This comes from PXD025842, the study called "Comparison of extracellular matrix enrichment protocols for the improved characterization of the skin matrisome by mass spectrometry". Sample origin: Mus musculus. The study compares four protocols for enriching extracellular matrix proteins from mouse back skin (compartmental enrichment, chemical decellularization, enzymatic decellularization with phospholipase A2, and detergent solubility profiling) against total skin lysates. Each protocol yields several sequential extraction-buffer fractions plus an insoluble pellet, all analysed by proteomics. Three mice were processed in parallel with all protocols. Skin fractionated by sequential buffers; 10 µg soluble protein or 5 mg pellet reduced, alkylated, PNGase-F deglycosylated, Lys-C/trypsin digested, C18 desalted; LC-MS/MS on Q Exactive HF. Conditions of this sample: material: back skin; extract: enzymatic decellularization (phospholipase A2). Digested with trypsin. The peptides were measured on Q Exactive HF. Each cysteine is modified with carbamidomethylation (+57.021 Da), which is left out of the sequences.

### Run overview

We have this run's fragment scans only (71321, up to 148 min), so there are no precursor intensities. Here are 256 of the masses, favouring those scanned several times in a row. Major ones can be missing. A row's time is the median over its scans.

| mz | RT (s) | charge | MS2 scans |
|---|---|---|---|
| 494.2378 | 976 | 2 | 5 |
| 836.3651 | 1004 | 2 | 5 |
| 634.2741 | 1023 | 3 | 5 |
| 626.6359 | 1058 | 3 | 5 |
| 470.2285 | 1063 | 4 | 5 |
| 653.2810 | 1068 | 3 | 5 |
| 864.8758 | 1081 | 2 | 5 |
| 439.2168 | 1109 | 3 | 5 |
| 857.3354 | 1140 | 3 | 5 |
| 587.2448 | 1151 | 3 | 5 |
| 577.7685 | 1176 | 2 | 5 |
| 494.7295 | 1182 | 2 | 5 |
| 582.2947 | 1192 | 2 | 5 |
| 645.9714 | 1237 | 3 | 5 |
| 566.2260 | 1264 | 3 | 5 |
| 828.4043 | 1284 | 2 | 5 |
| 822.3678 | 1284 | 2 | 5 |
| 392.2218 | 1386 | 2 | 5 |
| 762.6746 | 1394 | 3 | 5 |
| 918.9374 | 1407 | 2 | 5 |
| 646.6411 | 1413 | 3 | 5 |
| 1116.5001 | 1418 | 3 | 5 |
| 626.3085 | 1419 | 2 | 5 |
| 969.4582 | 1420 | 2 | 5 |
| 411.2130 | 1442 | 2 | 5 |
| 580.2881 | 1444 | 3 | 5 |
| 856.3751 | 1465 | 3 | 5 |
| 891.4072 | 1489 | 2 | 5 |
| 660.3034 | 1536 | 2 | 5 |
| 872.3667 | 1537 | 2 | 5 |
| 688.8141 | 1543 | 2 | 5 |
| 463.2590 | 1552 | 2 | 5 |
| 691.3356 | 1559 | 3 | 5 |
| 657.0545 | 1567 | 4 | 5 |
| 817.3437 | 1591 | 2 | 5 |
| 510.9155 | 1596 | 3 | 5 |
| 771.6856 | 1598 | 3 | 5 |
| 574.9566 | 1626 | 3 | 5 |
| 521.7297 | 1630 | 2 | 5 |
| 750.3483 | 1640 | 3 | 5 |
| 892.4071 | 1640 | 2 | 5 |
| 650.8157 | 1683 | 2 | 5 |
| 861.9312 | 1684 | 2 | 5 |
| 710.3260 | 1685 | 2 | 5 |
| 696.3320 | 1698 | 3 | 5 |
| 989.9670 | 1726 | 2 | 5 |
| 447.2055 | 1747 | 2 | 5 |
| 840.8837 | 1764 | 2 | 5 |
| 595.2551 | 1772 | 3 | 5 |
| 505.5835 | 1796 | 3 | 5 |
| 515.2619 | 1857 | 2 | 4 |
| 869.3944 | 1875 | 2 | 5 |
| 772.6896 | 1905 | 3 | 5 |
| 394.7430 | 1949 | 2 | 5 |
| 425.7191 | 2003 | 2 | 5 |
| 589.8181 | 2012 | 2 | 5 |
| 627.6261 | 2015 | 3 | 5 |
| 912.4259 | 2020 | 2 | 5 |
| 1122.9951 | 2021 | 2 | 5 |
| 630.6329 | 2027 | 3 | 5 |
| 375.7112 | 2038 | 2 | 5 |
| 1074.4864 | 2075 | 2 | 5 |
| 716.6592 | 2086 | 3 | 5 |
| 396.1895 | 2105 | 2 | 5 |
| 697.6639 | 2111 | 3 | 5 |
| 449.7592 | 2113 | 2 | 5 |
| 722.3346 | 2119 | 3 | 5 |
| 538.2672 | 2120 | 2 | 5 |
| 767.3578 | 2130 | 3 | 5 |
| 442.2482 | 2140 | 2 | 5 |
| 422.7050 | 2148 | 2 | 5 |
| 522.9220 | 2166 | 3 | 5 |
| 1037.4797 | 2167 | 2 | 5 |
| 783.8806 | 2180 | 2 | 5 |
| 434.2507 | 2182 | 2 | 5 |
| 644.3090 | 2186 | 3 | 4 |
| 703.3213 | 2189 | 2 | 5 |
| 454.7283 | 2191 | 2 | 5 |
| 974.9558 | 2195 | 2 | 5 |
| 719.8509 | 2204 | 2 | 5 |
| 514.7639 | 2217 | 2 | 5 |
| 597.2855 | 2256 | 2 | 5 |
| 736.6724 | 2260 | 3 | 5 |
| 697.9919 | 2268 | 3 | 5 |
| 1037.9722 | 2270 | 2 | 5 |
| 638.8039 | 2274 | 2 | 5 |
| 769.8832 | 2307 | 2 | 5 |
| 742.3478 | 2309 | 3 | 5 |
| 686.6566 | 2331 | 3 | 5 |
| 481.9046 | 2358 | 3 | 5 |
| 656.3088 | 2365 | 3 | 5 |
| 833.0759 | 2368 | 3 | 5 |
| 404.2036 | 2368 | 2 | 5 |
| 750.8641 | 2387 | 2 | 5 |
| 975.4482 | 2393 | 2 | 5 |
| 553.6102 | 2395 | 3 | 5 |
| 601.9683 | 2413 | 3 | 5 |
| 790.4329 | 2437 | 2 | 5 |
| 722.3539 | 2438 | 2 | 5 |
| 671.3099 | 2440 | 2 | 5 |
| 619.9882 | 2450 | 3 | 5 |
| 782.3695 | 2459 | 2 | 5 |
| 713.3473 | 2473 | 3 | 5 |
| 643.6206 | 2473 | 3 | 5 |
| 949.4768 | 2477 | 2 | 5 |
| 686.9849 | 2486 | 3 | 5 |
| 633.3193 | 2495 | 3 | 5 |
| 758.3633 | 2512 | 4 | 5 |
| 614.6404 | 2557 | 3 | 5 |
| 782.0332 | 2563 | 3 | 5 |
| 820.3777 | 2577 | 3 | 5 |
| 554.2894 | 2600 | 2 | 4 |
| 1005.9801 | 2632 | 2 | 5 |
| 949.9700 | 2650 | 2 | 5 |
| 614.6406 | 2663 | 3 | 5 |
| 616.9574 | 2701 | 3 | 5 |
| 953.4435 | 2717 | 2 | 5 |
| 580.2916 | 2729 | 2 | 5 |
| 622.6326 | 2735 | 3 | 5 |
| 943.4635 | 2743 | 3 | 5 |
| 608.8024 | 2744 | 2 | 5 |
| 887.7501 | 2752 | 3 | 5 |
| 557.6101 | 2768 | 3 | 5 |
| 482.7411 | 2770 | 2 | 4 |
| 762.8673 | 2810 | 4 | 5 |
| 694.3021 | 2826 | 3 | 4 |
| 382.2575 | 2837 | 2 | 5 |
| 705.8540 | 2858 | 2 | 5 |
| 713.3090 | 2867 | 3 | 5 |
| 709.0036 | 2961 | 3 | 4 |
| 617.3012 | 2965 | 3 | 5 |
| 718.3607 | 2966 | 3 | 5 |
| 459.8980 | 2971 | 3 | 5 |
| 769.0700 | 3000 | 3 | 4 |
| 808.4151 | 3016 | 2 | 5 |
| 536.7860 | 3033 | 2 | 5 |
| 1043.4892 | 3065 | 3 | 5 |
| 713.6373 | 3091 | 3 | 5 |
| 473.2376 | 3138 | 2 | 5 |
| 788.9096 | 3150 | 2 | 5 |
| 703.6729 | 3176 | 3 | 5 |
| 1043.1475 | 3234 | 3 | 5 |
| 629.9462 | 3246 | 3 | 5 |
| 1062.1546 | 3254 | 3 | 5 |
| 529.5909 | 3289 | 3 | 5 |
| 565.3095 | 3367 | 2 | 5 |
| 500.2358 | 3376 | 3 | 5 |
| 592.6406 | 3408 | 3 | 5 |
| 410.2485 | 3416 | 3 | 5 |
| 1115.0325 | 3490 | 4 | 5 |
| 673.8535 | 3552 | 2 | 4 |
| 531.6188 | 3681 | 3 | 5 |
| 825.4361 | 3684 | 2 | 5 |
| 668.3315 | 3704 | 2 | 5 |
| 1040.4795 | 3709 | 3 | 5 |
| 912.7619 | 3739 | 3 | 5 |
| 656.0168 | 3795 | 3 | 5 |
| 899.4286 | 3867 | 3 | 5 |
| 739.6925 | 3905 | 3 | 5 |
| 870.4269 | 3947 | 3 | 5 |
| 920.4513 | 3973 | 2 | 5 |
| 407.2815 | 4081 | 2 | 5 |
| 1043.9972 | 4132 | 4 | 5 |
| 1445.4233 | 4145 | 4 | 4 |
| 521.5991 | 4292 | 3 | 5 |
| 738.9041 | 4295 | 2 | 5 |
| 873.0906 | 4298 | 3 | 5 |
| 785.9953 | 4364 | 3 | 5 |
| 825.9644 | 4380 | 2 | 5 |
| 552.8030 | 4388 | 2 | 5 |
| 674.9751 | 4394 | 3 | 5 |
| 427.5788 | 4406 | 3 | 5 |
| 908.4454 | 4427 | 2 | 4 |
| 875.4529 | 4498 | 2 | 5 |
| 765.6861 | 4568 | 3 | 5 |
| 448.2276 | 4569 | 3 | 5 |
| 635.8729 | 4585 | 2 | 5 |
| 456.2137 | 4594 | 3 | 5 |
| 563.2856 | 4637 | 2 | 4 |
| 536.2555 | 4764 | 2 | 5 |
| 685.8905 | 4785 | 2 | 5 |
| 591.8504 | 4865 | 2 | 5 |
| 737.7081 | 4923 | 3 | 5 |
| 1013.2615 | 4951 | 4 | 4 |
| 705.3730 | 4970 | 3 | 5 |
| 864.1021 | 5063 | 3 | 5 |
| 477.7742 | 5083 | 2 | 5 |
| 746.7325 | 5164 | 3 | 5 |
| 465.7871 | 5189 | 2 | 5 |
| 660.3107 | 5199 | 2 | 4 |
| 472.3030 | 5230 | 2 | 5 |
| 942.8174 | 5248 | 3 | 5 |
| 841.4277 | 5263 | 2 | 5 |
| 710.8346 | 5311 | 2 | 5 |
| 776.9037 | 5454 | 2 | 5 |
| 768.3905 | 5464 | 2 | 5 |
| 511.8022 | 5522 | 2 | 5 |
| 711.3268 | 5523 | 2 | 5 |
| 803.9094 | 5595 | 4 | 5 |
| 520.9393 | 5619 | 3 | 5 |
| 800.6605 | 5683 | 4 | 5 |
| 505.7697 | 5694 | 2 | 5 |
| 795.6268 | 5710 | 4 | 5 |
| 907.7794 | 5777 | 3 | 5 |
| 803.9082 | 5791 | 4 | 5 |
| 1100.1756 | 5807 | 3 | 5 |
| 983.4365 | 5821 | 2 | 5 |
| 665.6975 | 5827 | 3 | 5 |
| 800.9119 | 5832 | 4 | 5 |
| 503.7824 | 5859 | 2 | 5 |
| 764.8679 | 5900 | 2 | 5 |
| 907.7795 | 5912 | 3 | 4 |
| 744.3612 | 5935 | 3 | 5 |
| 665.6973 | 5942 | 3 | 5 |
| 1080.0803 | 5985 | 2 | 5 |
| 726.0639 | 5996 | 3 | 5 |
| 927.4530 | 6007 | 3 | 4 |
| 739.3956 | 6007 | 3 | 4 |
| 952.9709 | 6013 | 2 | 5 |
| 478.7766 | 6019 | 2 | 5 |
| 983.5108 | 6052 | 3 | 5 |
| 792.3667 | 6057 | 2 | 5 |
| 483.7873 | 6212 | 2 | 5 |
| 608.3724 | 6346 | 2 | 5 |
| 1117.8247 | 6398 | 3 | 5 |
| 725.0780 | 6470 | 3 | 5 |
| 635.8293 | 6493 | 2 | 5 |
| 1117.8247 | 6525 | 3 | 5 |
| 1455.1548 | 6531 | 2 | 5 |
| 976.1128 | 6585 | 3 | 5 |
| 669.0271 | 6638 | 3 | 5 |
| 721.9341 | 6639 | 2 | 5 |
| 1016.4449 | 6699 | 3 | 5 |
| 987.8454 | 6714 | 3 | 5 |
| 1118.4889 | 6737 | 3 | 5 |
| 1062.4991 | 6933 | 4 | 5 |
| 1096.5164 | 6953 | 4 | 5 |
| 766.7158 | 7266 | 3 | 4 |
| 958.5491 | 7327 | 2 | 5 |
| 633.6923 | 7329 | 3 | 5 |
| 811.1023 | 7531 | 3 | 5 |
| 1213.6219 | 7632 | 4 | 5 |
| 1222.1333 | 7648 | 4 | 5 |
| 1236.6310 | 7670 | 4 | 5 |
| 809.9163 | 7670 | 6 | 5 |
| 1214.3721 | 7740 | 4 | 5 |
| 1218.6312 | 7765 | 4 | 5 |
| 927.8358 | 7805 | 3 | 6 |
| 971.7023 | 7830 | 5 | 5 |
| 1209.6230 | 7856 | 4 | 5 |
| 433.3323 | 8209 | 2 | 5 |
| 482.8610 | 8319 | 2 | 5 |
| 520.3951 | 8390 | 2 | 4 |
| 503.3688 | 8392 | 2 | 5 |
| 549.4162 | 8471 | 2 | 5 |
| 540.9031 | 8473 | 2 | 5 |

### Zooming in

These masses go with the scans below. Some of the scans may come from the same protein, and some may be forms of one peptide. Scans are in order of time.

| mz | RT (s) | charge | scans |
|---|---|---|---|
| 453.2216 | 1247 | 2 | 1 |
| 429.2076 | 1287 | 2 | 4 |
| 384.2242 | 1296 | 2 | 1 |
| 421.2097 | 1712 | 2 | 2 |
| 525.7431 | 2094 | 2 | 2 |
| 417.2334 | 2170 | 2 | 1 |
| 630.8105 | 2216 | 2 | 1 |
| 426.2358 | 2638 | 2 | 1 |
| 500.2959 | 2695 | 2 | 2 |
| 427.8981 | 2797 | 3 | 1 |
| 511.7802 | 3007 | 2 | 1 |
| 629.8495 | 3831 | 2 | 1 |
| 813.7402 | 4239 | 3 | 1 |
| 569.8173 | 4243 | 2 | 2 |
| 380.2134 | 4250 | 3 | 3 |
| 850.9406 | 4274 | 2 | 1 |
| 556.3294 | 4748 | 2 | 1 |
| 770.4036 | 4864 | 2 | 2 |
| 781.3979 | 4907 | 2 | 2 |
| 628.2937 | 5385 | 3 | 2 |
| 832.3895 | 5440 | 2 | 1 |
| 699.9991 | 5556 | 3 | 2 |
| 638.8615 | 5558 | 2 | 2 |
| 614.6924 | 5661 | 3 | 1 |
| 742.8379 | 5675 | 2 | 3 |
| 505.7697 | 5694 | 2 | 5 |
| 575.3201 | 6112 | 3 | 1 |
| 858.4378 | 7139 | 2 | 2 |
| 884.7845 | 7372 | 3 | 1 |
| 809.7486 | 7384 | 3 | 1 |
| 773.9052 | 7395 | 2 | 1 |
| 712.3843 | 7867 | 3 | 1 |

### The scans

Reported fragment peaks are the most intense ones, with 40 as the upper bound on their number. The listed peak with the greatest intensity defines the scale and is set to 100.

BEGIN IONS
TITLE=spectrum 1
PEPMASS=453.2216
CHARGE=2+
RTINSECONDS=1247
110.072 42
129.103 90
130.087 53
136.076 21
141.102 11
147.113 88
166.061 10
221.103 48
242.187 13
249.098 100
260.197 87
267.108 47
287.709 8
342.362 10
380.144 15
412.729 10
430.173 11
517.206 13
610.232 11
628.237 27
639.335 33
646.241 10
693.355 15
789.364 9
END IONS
First choice: EHYTDLK (confidence 98%)
Source protein: Nucleoside diphosphate kinase (Nme1nme2, E9PZF0)
Annotated peaks:
- 110.072: imm. H
- 129.103: y1-H2O
- 130.087: y1-NH3
- 136.076: imm. Y
- 147.113: y1
- 242.187: y2-H2O
- 249.098: b2-H2O
- 260.197: y2
- 267.108: b2
- 380.144: internal YTD
- 430.173: b3
- 517.206: internal HYTD
- 628.237: b5-H2O
- 639.335: y5
- 646.241: b5

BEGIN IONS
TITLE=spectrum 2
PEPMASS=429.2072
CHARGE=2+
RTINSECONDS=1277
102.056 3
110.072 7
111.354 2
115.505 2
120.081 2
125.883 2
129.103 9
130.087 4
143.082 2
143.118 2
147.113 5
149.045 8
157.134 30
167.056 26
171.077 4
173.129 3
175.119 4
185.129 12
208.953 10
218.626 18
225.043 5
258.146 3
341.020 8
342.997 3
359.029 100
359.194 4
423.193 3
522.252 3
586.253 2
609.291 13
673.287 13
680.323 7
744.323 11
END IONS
First choice: LASYM(ox)EK (confidence 99%)
Source protein: Keratin, type I cuticular Ha1 (Krt31, Q61765) (or a close relative)
Annotated peaks:
- 102.056: imm. E
- 129.103: y1-H2O
- 130.087: y1-NH3
- 147.113: y1
- 157.134: a2
- 185.129: b2
- 258.146: y2-H2O
- 359.194: y3-CH4SO
- 423.193: y3
- 586.253: y4
- 609.291: y5-CH4SO
- 673.287: y5
- 680.323: y6-CH4SO
- 744.323: y6

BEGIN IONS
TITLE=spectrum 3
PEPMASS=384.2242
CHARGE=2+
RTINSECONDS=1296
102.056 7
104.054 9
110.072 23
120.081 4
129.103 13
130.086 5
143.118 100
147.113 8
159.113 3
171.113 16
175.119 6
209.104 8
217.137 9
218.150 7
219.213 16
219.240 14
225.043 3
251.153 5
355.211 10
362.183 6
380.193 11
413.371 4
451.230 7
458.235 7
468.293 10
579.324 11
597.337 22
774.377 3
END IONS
First choice: GLELHAK (confidence 99%)
Source protein: Electron transfer flavoprotein-ubiquinone oxidoreductase, mitochondrial (Etfdh, Q921G7)
Annotated peaks:
- 102.056: imm. E
- 110.072: imm. H
- 129.103: y1-H2O
- 130.086: y1-NH3
- 143.118: a2
- 147.113: y1
- 171.113: b2
- 209.104: internal HA
- 218.150: y2
- 251.153: internal LH
- 355.211: y3
- 362.183: internal ELH-H2O
- 380.193: internal ELH
- 451.230: internal ELHA
- 468.293: y4
- 579.324: y5-H2O
- 597.337: y5

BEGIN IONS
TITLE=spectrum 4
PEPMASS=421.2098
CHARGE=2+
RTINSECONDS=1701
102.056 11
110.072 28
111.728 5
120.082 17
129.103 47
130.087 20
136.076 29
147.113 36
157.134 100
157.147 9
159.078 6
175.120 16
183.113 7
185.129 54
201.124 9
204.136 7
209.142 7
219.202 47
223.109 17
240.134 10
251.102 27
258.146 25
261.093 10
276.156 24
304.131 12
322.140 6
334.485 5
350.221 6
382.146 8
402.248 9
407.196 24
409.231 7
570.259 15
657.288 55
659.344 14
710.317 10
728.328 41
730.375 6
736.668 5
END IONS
Relative to scan 2, this peptide measures about 15.99 Da lighter. Shared peaks include that scan's b2 and y1. Shifted by that mass: scan 2's y3 to 407.196, y4 to 570.259, y5 to 657.288, y6 to 728.328.
First choice: LASYMEK (confidence 99%)
Source protein: Keratin, type I cuticular Ha1 (Krt31, Q61765) (or a close relative)
Annotated peaks:
- 102.056: imm. E
- 129.103: y1-H2O
- 130.087: y1-NH3
- 136.076: imm. Y
- 147.113: y1
- 157.134: a2
- 159.078: internal AS
- 185.129: b2
- 223.109: internal SY-CO
- 251.102: internal SY
- 258.146: y2-H2O
- 261.093: internal ME
- 276.156: y2
- 304.131: internal ASY-H2O
- 322.140: internal ASY
- 382.146: internal SYM
- 407.196: y3
- 570.259: y4
- 657.288: y5
- 710.317: y6-H2O
- 728.328: y6

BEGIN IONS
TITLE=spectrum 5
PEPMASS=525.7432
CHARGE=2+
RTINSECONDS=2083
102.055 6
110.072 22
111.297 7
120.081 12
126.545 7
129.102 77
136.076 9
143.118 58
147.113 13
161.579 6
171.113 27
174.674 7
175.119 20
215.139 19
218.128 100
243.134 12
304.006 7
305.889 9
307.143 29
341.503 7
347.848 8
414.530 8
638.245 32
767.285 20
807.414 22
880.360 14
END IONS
First choice: GLLESEDCK (confidence 99%)
Source protein: Keratin, type I cuticular Ha1 (Krt31, Q61765) (or a close relative)
Annotated peaks:
- 102.055: imm. E
- 129.102: y1-H2O
- 143.118: a2
- 147.113: y1
- 171.113: b2
- 307.143: y2
- 638.245: y5
- 767.285: y6

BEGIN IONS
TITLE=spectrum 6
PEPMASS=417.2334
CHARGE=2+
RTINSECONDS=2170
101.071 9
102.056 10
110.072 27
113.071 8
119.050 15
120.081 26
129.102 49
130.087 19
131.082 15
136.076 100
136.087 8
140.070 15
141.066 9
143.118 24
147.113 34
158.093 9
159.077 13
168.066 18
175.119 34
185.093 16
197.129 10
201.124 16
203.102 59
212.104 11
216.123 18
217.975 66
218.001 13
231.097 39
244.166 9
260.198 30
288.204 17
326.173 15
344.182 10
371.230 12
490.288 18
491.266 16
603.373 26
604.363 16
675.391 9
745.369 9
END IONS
First choice: TELTELK (confidence 99%)
Source protein: Keratin, type I cytoskeletal 28 (Krt28, A6BLY7) (or a close relative)
Annotated peaks:
- 102.056: imm. E
- 129.102: y1-H2O
- 130.087: y1-NH3
- 147.113: y1
- 203.102: a2
- 231.097: b2
- 260.198: y2
- 326.173: b3-H2O
- 344.182: b3
- 371.230: y3-H2O
- 490.288: y4
- 603.373: y5

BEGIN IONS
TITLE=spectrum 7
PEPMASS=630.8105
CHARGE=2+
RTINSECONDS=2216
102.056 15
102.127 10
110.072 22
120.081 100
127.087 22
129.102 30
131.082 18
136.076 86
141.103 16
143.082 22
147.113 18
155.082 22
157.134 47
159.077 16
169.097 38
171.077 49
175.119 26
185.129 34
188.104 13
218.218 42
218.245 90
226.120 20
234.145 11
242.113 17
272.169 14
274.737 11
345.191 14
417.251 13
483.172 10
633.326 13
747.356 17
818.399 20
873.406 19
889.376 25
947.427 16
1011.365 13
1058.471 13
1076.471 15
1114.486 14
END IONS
First choice: ALEEANSELER (confidence 99%)
Source protein: Keratin, type I cytoskeletal 28 (Krt28, A6BLY7) (or a close relative)
Annotated peaks:
- 102.056: imm. E
- 157.134: a2
- 175.119: y1
- 185.129: b2
- 417.251: y3
- 633.326: y5
- 747.356: y6
- 818.399: y7
- 947.427: y8
- 1058.471: y9-H2O
- 1076.471: y9

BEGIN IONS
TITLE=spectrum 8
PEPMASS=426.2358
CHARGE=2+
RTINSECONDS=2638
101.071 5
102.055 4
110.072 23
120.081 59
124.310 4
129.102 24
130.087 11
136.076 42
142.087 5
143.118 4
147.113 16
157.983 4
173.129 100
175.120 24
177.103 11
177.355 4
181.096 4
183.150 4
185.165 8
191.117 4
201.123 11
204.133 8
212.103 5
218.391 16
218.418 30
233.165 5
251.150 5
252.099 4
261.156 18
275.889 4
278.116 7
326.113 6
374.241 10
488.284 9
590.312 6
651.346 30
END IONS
First choice: SLYNLGGK (confidence 99%)
Source protein: Keratin, type II cytoskeletal 79 (Krt79, Q8VED5) (or a close relative)
Annotated peaks:
- 129.102: y1-H2O
- 130.087: y1-NH3
- 136.076: imm. Y
- 147.113: y1
- 173.129: a2
- 201.123: b2
- 204.133: y2
- 261.156: y3
- 278.116: internal YN
- 374.241: y4
- 488.284: y5
- 651.346: y6

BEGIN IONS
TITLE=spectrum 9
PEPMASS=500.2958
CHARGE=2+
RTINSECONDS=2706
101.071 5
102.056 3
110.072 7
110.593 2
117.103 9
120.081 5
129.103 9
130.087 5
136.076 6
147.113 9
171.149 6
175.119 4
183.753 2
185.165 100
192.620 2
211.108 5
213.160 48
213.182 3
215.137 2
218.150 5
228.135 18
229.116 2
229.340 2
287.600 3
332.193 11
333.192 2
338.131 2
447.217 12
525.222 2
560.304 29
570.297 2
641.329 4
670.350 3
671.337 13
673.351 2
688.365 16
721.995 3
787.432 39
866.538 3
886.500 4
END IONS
First choice: LVVQIDNAK (confidence 99%)
Source protein: Keratin, type I cuticular Ha1 (Krt31, Q61765) (or a close relative)
Annotated peaks:
- 101.071: imm. Q
- 129.103: y1-H2O
- 130.087: y1-NH3
- 147.113: y1
- 185.165: a2
- 213.160: b2
- 218.150: y2
- 228.135: internal VQ
- 332.193: y3
- 447.217: y4
- 560.304: y5
- 670.350: y6-H2O
- 671.337: y6-NH3
- 688.365: y6
- 787.432: y7
- 886.500: y8

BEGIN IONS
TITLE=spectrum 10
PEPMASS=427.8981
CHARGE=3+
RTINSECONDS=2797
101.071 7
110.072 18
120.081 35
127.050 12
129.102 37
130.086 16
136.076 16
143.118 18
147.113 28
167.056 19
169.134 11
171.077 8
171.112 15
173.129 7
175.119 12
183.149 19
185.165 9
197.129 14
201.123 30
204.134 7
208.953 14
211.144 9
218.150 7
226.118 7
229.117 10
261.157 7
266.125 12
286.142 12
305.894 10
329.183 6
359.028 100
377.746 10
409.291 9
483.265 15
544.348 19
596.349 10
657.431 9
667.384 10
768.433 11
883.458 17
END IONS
First choice: LGDLDTALHQAK (confidence 99%)
Source protein: Keratin, type II cytoskeletal 79 (Krt79, Q8VED5) (or a close relative)
Annotated peaks:
- 101.071: imm. Q
- 110.072: imm. H
- 129.102: y1-H2O
- 130.086: y1-NH3
- 143.118: a2
- 147.113: y1
- 171.112: b2
- 201.123: y2-NH3
- 218.150: y2
- 286.142: b3
- 329.183: y3-NH3
- 483.265: y4
- 596.349: y5
- 667.384: y6
- 768.433: y7
- 883.458: y8

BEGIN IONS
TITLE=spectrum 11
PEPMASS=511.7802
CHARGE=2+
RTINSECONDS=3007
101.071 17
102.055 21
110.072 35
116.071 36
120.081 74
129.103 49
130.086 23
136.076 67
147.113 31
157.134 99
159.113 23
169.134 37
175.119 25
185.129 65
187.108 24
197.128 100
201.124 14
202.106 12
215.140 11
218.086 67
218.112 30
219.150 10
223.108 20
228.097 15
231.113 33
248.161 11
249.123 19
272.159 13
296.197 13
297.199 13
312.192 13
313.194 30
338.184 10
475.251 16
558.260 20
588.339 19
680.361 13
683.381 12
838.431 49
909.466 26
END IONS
First choice: LASYLDNVK (confidence 99%)
Source protein: Keratin, type I cytoskeletal 28 (Krt28, A6BLY7) (or a close relative)
Annotated peaks:
- 129.103: y1-H2O
- 130.086: y1-NH3
- 136.076: imm. Y
- 147.113: y1
- 157.134: a2
- 185.129: b2
- 272.159: b3
- 475.251: y4
- 588.339: y5
- 838.431: y7
- 909.466: y8

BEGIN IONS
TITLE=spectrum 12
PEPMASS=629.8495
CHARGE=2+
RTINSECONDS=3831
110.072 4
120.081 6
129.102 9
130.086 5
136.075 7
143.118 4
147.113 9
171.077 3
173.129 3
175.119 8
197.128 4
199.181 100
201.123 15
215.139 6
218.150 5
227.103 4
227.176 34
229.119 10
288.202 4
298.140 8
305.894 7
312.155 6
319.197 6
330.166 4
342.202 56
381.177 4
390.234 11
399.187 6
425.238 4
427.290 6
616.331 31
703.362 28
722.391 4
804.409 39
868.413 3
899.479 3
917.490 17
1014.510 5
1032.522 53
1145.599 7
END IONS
First choice: LLN(deam)LTSPEATAK (confidence 99%)
Source protein: Ectonucleoside triphosphate diphosphohydrolase 2 (Entpd2, O55026)
Annotated peaks:
- 129.102: y1-H2O
- 130.086: y1-NH3
- 147.113: y1
- 197.128: internal LT-H2O
- 199.181: a2
- 201.123: y2-NH3
- 215.139: internal LT
- 218.150: y2
- 227.103: internal PE
- 227.176: b2
- 229.119: internal LN(deam)
- 298.140: internal PEA
- 312.155: internal N(deam)LT-H2O
- 319.197: y3
- 330.166: internal N(deam)LT
- 342.202: b3
- 390.234: y4
- 399.187: internal PEAT
- 616.331: y6
- 703.362: y7
- 804.409: y8
- 899.479: y9-H2O
- 917.490: y9
- 1014.510: y10-H2O
- 1032.522: y10
- 1145.599: y11

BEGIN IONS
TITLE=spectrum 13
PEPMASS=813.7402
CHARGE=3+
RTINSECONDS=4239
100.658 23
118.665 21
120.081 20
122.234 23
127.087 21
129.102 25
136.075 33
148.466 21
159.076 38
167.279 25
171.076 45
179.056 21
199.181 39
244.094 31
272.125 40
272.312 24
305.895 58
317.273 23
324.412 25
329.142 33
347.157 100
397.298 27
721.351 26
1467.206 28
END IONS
First choice: unidentified

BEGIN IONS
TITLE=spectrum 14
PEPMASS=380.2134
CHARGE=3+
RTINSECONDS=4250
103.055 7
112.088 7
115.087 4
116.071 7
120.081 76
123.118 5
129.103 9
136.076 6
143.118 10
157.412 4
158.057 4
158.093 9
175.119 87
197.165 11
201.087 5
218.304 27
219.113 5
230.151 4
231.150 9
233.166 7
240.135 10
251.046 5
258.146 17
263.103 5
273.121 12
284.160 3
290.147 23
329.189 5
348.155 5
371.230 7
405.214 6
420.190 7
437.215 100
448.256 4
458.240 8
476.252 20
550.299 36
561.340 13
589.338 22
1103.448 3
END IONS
First choice: KEAFLLFDR (confidence 99%)
Source protein: Myosin light chain 1/3, skeletal muscle isoform (Myl1, P05977) (or a close relative)
Annotated peaks:
- 112.088: imm. R-NH3
- 120.081: imm. F
- 158.093: y1-NH3
- 175.119: y1
- 201.087: internal EA
- 219.113: y3++
- 230.151: a2
- 240.135: b2-H2O
- 258.146: b2
- 263.103: internal FD
- 273.121: y2-NH3
- 290.147: y2
- 348.155: internal EAF
- 420.190: y3-NH3
- 437.215: y3
- 448.256: a4
- 458.240: b4-H2O
- 476.252: b4
- 550.299: y4
- 561.340: a5
- 589.338: b5

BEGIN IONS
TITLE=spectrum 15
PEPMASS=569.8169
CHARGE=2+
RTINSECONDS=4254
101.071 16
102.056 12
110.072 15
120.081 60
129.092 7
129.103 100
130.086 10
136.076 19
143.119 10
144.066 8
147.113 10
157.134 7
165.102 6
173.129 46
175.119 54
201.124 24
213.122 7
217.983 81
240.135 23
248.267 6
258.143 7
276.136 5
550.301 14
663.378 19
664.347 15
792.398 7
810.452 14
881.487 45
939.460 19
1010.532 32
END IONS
The same neutral mass as scan 14, at another charge and at about the same time. Recurring here: scan 14's b2, y1 and y4.
First choice: KEAFLLFDR (confidence 99%)
Source protein: Myosin light chain 1/3, skeletal muscle isoform (Myl1, P05977) (or a close relative)
Annotated peaks:
- 102.056: imm. E
- 120.081: imm. F
- 175.119: y1
- 240.135: b2-H2O
- 258.143: b2
- 550.301: y4
- 663.378: y5
- 810.452: y6
- 881.487: y7
- 1010.532: y8

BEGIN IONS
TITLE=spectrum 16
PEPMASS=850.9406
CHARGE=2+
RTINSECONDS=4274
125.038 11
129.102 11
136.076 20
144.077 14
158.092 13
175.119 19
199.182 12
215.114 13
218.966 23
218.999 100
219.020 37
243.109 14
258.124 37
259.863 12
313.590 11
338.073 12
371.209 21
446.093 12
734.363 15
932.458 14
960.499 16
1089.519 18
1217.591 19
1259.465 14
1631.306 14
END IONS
First choice: WALLQEQSQNTGVAR (confidence 90%)
Source protein: Keratin, type II cytoskeletal 79 (Krt79, Q8VED5) (or a close relative)
Annotated peaks:
- 158.092: y1-NH3
- 175.119: y1
- 258.124: b2
- 371.209: b3
- 1217.591: y11

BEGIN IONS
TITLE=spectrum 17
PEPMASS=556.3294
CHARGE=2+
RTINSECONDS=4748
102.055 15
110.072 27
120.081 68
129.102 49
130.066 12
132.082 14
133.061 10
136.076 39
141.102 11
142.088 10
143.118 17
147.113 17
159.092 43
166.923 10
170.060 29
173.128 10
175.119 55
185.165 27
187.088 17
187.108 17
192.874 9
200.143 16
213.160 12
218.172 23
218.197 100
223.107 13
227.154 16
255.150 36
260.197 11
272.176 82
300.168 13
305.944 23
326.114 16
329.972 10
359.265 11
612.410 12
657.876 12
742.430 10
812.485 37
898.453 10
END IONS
First choice: WIEAGPVVLK (confidence 99%)
Source protein: Inactive tyrosine-protein kinase 7 (Ptk7, Q8BKG3)
Annotated peaks:
- 102.055: imm. E
- 129.102: y1-H2O
- 147.113: y1
- 159.092: imm. W
- 260.197: y2
- 272.176: a2
- 300.168: b2
- 359.265: y3
- 612.410: y6
- 812.485: y8

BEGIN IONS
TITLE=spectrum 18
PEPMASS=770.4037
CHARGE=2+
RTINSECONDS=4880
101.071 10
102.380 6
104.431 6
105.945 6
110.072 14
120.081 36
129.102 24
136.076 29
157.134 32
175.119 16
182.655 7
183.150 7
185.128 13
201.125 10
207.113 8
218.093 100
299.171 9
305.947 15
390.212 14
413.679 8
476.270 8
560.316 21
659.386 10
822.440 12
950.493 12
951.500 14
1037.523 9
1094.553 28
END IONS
First choice: ALGGFGSGAYVGLGASR (confidence 99%)
Source protein: Keratin, type II cytoskeletal 79 (Krt79, Q8VED5) (or a close relative)
Annotated peaks:
- 120.081: imm. F
- 136.076: imm. Y
- 157.134: a2
- 175.119: y1
- 185.128: b2
- 299.171: b4
- 390.212: y4
- 560.316: y6
- 659.386: y7
- 822.440: y8
- 950.493: y10
- 951.500: y10 13C
- 1037.523: b12
- 1094.553: y12

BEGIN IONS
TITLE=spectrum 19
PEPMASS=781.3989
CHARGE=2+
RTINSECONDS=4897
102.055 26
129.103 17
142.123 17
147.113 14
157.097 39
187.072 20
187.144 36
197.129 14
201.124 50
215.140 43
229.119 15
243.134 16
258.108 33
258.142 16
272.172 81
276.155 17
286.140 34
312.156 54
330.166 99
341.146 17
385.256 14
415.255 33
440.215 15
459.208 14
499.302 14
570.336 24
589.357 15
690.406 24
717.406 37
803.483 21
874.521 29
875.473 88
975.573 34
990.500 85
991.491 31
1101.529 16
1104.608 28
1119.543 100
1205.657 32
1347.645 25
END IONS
First choice: ITDIEN(deam)GTFANIPR (confidence 99%)
Source protein: Asporin (Aspn, Q99MQ4)
Annotated peaks:
- 102.055: imm. E
- 187.144: a2
- 197.129: b2-H2O
- 201.124: internal DI-CO
- 215.140: b2
- 229.119: internal DI
- 243.134: internal IE
- 272.172: y2
- 312.156: b3-H2O
- 330.166: b3
- 385.256: y3
- 459.208: internal TDIE
- 499.302: y4
- 570.336: y5
- 717.406: y6
- 875.473: y8
- 990.500: y9
- 1101.529: y10-H2O
- 1119.543: y10
- 1347.645: y12

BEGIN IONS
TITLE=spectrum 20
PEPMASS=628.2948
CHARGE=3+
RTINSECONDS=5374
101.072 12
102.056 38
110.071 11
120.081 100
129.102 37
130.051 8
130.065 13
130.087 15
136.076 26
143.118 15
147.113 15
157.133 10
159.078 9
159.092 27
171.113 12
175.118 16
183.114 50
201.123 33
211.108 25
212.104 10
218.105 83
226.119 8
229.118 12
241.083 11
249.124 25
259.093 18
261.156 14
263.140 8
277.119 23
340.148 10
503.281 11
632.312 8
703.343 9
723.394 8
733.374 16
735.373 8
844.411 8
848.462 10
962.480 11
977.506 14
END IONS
First choice: EVEEWFTTQTEELNK (confidence 90%)
Source protein: Keratin, type I cuticular Ha1 (Krt31, Q61765) (or a close relative)
Annotated peaks:
- 101.072: imm. Q
- 102.056: a1
- 120.081: imm. F
- 129.102: y1-H2O
- 130.087: y1-NH3
- 147.113: y1
- 159.092: imm. W
- 201.123: a2
- 211.108: b2-H2O
- 229.118: b2
- 241.083: internal EE-H2O
- 249.124: internal FT
- 259.093: internal EE
- 261.156: y2
- 340.148: b3-H2O
- 503.281: y4
- 733.374: y6
- 844.411: y7-NH3
- 962.480: y8

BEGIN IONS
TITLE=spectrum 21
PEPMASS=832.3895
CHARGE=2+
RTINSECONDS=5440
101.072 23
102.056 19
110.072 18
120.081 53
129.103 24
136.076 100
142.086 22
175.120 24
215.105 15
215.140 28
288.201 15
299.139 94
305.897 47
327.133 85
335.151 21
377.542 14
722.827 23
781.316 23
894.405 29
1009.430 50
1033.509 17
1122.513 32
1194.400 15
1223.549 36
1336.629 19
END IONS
First choice: YYLTLDIESTECR picked at isotope +1 (confidence 99%)
Source protein: Cystatin E/M (Cst6, Q9D1B1)
Annotated peaks:
- 102.056: imm. E
- 136.076: imm. Y
- 175.120: y1
- 215.140: internal LT
- 299.139: a2
- 327.133: b2
- 335.151: y2
- 781.316: y6
- 894.405: y7
- 1009.430: y8
- 1122.513: y9
- 1223.549: y10
- 1336.629: y11

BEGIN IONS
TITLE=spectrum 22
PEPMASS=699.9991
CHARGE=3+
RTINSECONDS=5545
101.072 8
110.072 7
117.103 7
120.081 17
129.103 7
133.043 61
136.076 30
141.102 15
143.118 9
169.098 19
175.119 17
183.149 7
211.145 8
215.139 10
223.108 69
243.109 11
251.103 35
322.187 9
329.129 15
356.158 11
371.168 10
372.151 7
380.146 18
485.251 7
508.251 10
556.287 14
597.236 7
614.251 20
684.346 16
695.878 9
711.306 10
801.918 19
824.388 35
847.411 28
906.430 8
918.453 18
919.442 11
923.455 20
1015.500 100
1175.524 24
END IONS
First choice: NQQQDPLVCPAYQAYFR (confidence 99%)
Source protein: Keratin, type I cuticular Ha1 (Krt31, Q61765) (or a close relative)
Annotated peaks:
- 101.072: imm. Q
- 120.081: imm. F
- 133.043: imm. C(cam)
- 136.076: imm. Y
- 141.102: internal PA-CO
- 169.098: internal PA
- 175.119: y1
- 183.149: internal PL-CO
- 211.145: internal PL
- 243.109: b2
- 322.187: y2
- 329.129: internal CPA
- 371.168: b3
- 372.151: internal QQD
- 485.251: y3
- 508.251: y8++
- 556.287: y4
- 614.251: b5
- 684.346: y5
- 711.306: b6
- 824.388: b7
- 847.411: y6
- 906.430: b8-NH3
- 918.453: y7
- 919.442: y15-H2O++
- 923.455: b8
- 1015.500: y8
- 1175.524: y9

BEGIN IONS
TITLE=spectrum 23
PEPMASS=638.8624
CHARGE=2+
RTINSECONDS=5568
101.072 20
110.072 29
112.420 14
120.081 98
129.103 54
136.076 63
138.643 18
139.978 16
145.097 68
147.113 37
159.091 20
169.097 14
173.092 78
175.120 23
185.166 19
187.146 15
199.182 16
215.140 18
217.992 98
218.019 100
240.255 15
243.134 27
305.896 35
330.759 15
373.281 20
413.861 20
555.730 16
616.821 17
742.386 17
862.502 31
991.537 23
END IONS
First choice: TALENEFVLLK (confidence 99%)
Source protein: Keratin, type II cytoskeletal 79 (Krt79, Q8VED5) (or a close relative)
Annotated peaks:
- 120.081: imm. F
- 129.103: y1-H2O
- 145.097: a2
- 147.113: y1
- 173.092: b2
- 373.281: y3
- 862.502: y7
- 991.537: y8

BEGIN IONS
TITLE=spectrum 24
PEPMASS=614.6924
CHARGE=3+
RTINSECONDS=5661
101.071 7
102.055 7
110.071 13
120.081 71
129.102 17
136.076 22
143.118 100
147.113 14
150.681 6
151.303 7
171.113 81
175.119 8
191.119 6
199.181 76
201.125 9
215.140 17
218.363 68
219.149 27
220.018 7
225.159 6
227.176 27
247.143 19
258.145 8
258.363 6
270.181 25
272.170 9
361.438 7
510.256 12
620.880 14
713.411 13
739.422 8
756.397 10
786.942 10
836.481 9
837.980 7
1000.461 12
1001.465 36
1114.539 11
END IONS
First choice: AVVFAN(deam)GSLLLTQVRPR (confidence 70%); alternatively AVVFANGSLLLTQ(deam)VRPR (confidence 15%)
Source protein: Inactive tyrosine-protein kinase 7 (Ptk7, Q8BKG3)
Annotated peaks (best match):
- 101.071: imm. Q
- 120.081: imm. F
- 143.118: a2
- 171.113: b2
- 175.119: y1
- 199.181: internal LL-CO
- 201.125: internal SL
- 215.140: internal LT
- 219.149: internal VF-CO
- 227.176: internal LL
- 247.143: internal VF
- 258.145: internal GSL
- 270.181: b3
- 272.170: y2
- 713.411: y13++
- 739.422: y6-NH3
- 786.942: y14++
- 836.481: y15++

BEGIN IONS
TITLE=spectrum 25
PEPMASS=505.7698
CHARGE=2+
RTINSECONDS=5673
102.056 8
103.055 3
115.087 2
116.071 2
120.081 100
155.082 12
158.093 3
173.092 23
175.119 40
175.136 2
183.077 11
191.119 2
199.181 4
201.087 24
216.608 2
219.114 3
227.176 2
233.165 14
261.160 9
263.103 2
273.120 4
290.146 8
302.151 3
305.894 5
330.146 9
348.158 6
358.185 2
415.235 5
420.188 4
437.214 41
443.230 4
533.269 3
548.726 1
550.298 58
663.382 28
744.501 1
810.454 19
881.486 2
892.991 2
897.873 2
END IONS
Relative to scan 14, the neutral mass is about 128.09 Da lighter. Recurring here: scan 14's y1, y2, y3 and y4. Shifted by that mass: scan 14's b4 to 348.158 (b3 here).
First choice: EAFLLFDR (confidence 99%)
Source protein: Myosin light chain 1/3, skeletal muscle isoform (Myl1, P05977) (or a close relative)
Annotated peaks:
- 102.056: a1
- 120.081: imm. F
- 158.093: y1-NH3
- 173.092: a2
- 175.119: y1
- 183.077: b2-H2O
- 191.119: internal AF-CO
- 199.181: internal LL-CO
- 201.087: b2
- 219.114: internal AF
- 227.176: internal LL
- 233.165: internal FL-CO
- 261.160: internal FL
- 263.103: internal FD
- 273.120: y2-NH3
- 290.146: y2
- 330.146: b3-H2O
- 348.158: b3
- 420.188: y3-NH3
- 437.214: y3
- 443.230: b4-H2O
- 533.269: y4-NH3
- 550.298: y4
- 663.382: y5
- 810.454: y6
- 881.486: y7

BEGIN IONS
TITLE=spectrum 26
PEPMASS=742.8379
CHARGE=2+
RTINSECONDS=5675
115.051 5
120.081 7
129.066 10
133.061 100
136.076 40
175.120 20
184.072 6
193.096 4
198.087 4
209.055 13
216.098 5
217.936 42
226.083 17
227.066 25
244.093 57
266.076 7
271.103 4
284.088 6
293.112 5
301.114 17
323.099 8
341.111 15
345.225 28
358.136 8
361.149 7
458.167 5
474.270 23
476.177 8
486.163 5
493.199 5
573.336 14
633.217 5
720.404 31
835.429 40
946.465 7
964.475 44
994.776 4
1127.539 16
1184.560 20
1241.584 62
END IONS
First choice: DQGGYEDFVEGLR (confidence 99%)
Source protein: Myosin light chain 1/3, skeletal muscle isoform (Myl1, P05977)
Annotated peaks:
- 115.051: internal GG
- 120.081: imm. F
- 136.076: imm. Y
- 175.120: y1
- 216.098: a2
- 226.083: b2-H2O
- 227.066: b2-NH3
- 244.093: b2
- 284.088: b3-NH3
- 293.112: internal YE
- 301.114: b3
- 341.111: b4-NH3
- 345.225: y3
- 358.136: b4
- 474.270: y4
- 573.336: y5
- 633.217: b6-NH3
- 720.404: y6
- 835.429: y7
- 946.465: y8-H2O
- 964.475: y8
- 1127.539: y9
- 1184.560: y10
- 1241.584: y11

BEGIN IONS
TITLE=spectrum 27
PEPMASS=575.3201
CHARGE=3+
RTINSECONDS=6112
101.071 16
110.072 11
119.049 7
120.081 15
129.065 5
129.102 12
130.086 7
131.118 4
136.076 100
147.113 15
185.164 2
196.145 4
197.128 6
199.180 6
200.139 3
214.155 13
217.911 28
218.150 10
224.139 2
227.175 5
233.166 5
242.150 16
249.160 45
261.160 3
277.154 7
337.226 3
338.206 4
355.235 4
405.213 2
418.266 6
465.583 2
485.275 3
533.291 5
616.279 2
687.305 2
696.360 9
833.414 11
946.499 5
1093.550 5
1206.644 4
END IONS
First choice: YLQIIFLHYN(deam)SIAK (confidence 99%)
Source protein: Asporin (Aspn, Q99MQ4)
Annotated peaks:
- 101.071: imm. Q
- 110.072: imm. H
- 120.081: imm. F
- 129.102: y1-H2O
- 130.086: y1-NH3
- 136.076: imm. Y
- 147.113: y1
- 199.180: internal II-CO
- 200.139: y2-H2O
- 214.155: internal LQ-CO
- 218.150: y2
- 227.175: internal II
- 233.166: internal IF-CO
- 242.150: internal LQ
- 249.160: a2
- 261.160: internal IF
- 277.154: b2
- 355.235: internal LQI
- 405.213: b3
- 418.266: y4
- 533.291: y5
- 696.360: y6
- 833.414: y7
- 946.499: y8
- 1206.644: y10

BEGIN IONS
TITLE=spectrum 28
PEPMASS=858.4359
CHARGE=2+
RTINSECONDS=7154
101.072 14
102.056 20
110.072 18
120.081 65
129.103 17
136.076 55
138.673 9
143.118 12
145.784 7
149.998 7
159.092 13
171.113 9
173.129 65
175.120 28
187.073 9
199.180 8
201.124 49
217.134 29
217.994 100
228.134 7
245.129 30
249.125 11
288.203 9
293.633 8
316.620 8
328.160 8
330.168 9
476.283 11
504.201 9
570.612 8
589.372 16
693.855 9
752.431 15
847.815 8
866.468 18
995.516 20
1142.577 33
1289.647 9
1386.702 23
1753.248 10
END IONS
First choice: SLEPFFENYLSTLR (confidence 99%)
Source protein: Keratin, type II cytoskeletal 79 (Krt79, Q8VED5) (or a close relative)
Annotated peaks:
- 102.056: imm. E
- 120.081: imm. F
- 136.076: imm. Y
- 173.129: a2
- 175.120: y1
- 201.124: b2
- 217.134: internal PF-CO
- 245.129: internal PF
- 288.203: y2
- 330.168: b3
- 476.283: y4
- 589.372: y5
- 693.855: y11++
- 752.431: y6
- 866.468: y7
- 995.516: y8
- 1142.577: y9
- 1289.647: y10
- 1386.702: y11

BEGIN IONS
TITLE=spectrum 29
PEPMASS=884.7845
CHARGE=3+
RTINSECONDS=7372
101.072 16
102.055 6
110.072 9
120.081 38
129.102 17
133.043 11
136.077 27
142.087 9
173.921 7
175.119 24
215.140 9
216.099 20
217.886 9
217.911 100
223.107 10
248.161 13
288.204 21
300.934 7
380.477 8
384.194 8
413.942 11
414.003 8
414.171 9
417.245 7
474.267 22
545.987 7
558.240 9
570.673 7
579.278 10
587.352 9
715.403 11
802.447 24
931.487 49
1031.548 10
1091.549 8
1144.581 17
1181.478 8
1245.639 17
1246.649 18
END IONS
First choice: YSSQLSQVQCLITNVESQLGEIR (confidence 99%)
Source protein: Keratin, type I cuticular Ha1 (Krt31, Q61765) (or a close relative)
Annotated peaks:
- 101.072: imm. Q
- 102.055: imm. E
- 133.043: imm. C(cam)
- 136.077: imm. Y
- 175.119: y1
- 223.107: a2
- 288.204: y2
- 417.245: y3
- 474.267: y4
- 579.278: b5
- 587.352: y5
- 715.403: y6
- 802.447: y7
- 931.487: y8
- 1144.581: y10
- 1245.639: y11
- 1246.649: y11 13C

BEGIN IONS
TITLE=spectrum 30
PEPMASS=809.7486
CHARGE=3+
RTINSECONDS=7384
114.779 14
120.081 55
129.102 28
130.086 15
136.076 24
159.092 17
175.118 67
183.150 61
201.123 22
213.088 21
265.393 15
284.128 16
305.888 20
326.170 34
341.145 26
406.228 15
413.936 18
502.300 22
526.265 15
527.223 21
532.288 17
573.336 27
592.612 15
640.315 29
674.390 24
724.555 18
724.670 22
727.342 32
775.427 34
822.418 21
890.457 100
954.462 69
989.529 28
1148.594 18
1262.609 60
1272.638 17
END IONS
First choice: DPAGWLSINPIN(deam)GTVDTTAVLDR picked at isotope +1 (confidence 90%)
Source protein: Cadherin-13 (Cdh13, Q9WTR5)
Annotated peaks:
- 159.092: imm. W
- 175.118: y1
- 201.123: internal LS
- 213.088: b2
- 284.128: b3
- 326.170: internal PIN(deam)
- 341.145: b4
- 502.300: y4
- 527.223: b5
- 573.336: y5
- 640.315: b6
- 674.390: y6
- 727.342: b7
- 775.427: y7
- 822.418: b8-H2O
- 890.457: y8
- 954.462: b9
- 989.529: y9
- 1262.609: y12

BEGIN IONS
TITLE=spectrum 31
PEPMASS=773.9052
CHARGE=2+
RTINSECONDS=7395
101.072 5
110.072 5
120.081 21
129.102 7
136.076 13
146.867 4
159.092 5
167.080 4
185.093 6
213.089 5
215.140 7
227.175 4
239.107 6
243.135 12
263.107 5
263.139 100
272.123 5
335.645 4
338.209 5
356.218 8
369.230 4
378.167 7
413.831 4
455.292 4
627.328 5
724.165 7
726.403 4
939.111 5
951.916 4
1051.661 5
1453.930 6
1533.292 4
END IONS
First choice: EILVGDVGATITDPF (confidence 99%)
Source protein: Destrin (Dstn, Q9R0P5)
Annotated peaks:
- 120.081: imm. F
- 185.093: internal DP-CO
- 213.089: internal DP
- 215.140: a2
- 227.175: internal IL
- 243.135: b2
- 263.139: y2
- 272.123: internal VGD
- 338.209: b3-H2O
- 356.218: b3
- 378.167: y3
- 455.292: b4
- 627.328: b6
- 726.403: b7

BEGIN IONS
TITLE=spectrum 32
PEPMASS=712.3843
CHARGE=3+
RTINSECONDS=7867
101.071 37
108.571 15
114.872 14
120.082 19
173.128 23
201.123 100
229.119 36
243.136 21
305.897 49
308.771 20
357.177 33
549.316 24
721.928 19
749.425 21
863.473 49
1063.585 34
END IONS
First choice: DIQLDLEMITVNTVINFR picked at isotope +1 (confidence 90%)
Source protein: Fibulin-5 (Fbln5, Q9WVH9)
Annotated peaks:
- 101.071: imm. Q
- 120.082: imm. F
- 201.123: a2
- 229.119: b2
- 243.136: internal LE
- 357.177: b3
- 549.316: y4
- 749.425: y6
- 863.473: y7
- 1063.585: y9

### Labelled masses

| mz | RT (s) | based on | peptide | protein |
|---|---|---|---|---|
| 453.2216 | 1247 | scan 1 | EHYTDLK | Nme1nme2 |
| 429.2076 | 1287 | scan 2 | LASYM(ox)EK | Krt31 (or a close relative) |
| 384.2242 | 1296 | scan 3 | GLELHAK | Etfdh |
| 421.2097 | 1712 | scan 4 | LASYMEK | Krt31 (or a close relative) |
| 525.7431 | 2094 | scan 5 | GLLESEDCK | Krt31 (or a close relative) |
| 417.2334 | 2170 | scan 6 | TELTELK | Krt28 (or a close relative) |
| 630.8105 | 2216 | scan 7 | ALEEANSELER | Krt28 (or a close relative) |
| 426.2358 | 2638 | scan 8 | SLYNLGGK | Krt79 (or a close relative) |
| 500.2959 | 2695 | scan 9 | LVVQIDNAK | Krt31 (or a close relative) |
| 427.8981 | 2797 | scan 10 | LGDLDTALHQAK | Krt79 (or a close relative) |
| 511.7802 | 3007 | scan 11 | LASYLDNVK | Krt28 (or a close relative) |
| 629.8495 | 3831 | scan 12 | LLN(deam)LTSPEATAK | Entpd2 |
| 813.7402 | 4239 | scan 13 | not assigned | - |
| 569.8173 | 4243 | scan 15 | KEAFLLFDR | Myl1 (or a close relative) |
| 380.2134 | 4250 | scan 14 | KEAFLLFDR | Myl1 (or a close relative) |
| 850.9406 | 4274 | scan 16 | WALLQEQSQNTGVAR | Krt79 (or a close relative) |
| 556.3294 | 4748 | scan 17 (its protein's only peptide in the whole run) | WIEAGPVVLK | Ptk7 (rests on one peptide) |
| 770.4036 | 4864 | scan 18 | ALGGFGSGAYVGLGASR | Krt79 (or a close relative) |
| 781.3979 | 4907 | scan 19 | ITDIEN(deam)GTFANIPR | Aspn |
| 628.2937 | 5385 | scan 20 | EVEEWFTTQTEELNK | Krt31 (or a close relative) |
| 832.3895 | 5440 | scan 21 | YYLTLDIESTECR picked at isotope +1 | Cst6 |
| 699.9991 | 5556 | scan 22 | NQQQDPLVCPAYQAYFR | Krt31 (or a close relative) |
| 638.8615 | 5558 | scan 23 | TALENEFVLLK | Krt79 (or a close relative) |
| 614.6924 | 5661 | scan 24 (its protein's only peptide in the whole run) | AVVFAN(deam)GSLLLTQVRPR (site uncertain) | Ptk7 (rests on one peptide) |
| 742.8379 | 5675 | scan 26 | DQGGYEDFVEGLR | Myl1 |
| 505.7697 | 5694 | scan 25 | EAFLLFDR | Myl1 (or a close relative) |
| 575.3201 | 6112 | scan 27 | YLQIIFLHYN(deam)SIAK | Aspn |
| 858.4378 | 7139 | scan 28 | SLEPFFENYLSTLR | Krt79 (or a close relative) |
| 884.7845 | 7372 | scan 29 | YSSQLSQVQCLITNVESQLGEIR | Krt31 (or a close relative) |
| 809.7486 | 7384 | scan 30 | DPAGWLSINPIN(deam)GTVDTTAVLDR picked at isotope +1 | Cdh13 |
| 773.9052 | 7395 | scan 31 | EILVGDVGATITDPF | Dstn |
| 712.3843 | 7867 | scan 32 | DIQLDLEMITVNTVINFR picked at isotope +1 | Fbln5 |

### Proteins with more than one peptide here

- Scans 2, 4, 5, 9, 20, 22 and 29: 6 peptides of Keratin, type I cuticular Ha1 (Krt31, Q61765). These scans cover residues 67-73, 92-108, 127-135, 242-256, 307-329 and 358-366 of its 416 residues. Each could also come from a close relative.
- Scans 6, 7 and 11: 3 peptides of Keratin, type I cytoskeletal 28 (Krt28, A6BLY7). These scans cover residues 95-114 and 302-308 of its 462 residues.
- Scans 8, 10, 16, 18, 23 and 28: 6 peptides of Keratin, type II cytoskeletal 79 (Krt79, Q8VED5). These scans cover residues 61-68, 83-99, 171-199, 238-248 and 404-415 of its 531 residues.
- Scans 14, 15, 25 and 26: 3 peptides of Myosin light chain 1/3, skeletal muscle isoform (Myl1, P05977). These scans cover residues 50-58 and 119-131 of its 188 residues. 2 of the peptides could also come from a close relative.
- Scans 17 and 24: 2 peptides of Inactive tyrosine-protein kinase 7 (Ptk7, Q8BKG3). These scans cover residues 115-124 and 270-286 of its 1062 residues.
- Scans 19 and 27: 2 peptides of Asporin (Aspn, Q99MQ4). These scans cover residues 270-283 and 306-319 of its 373 residues.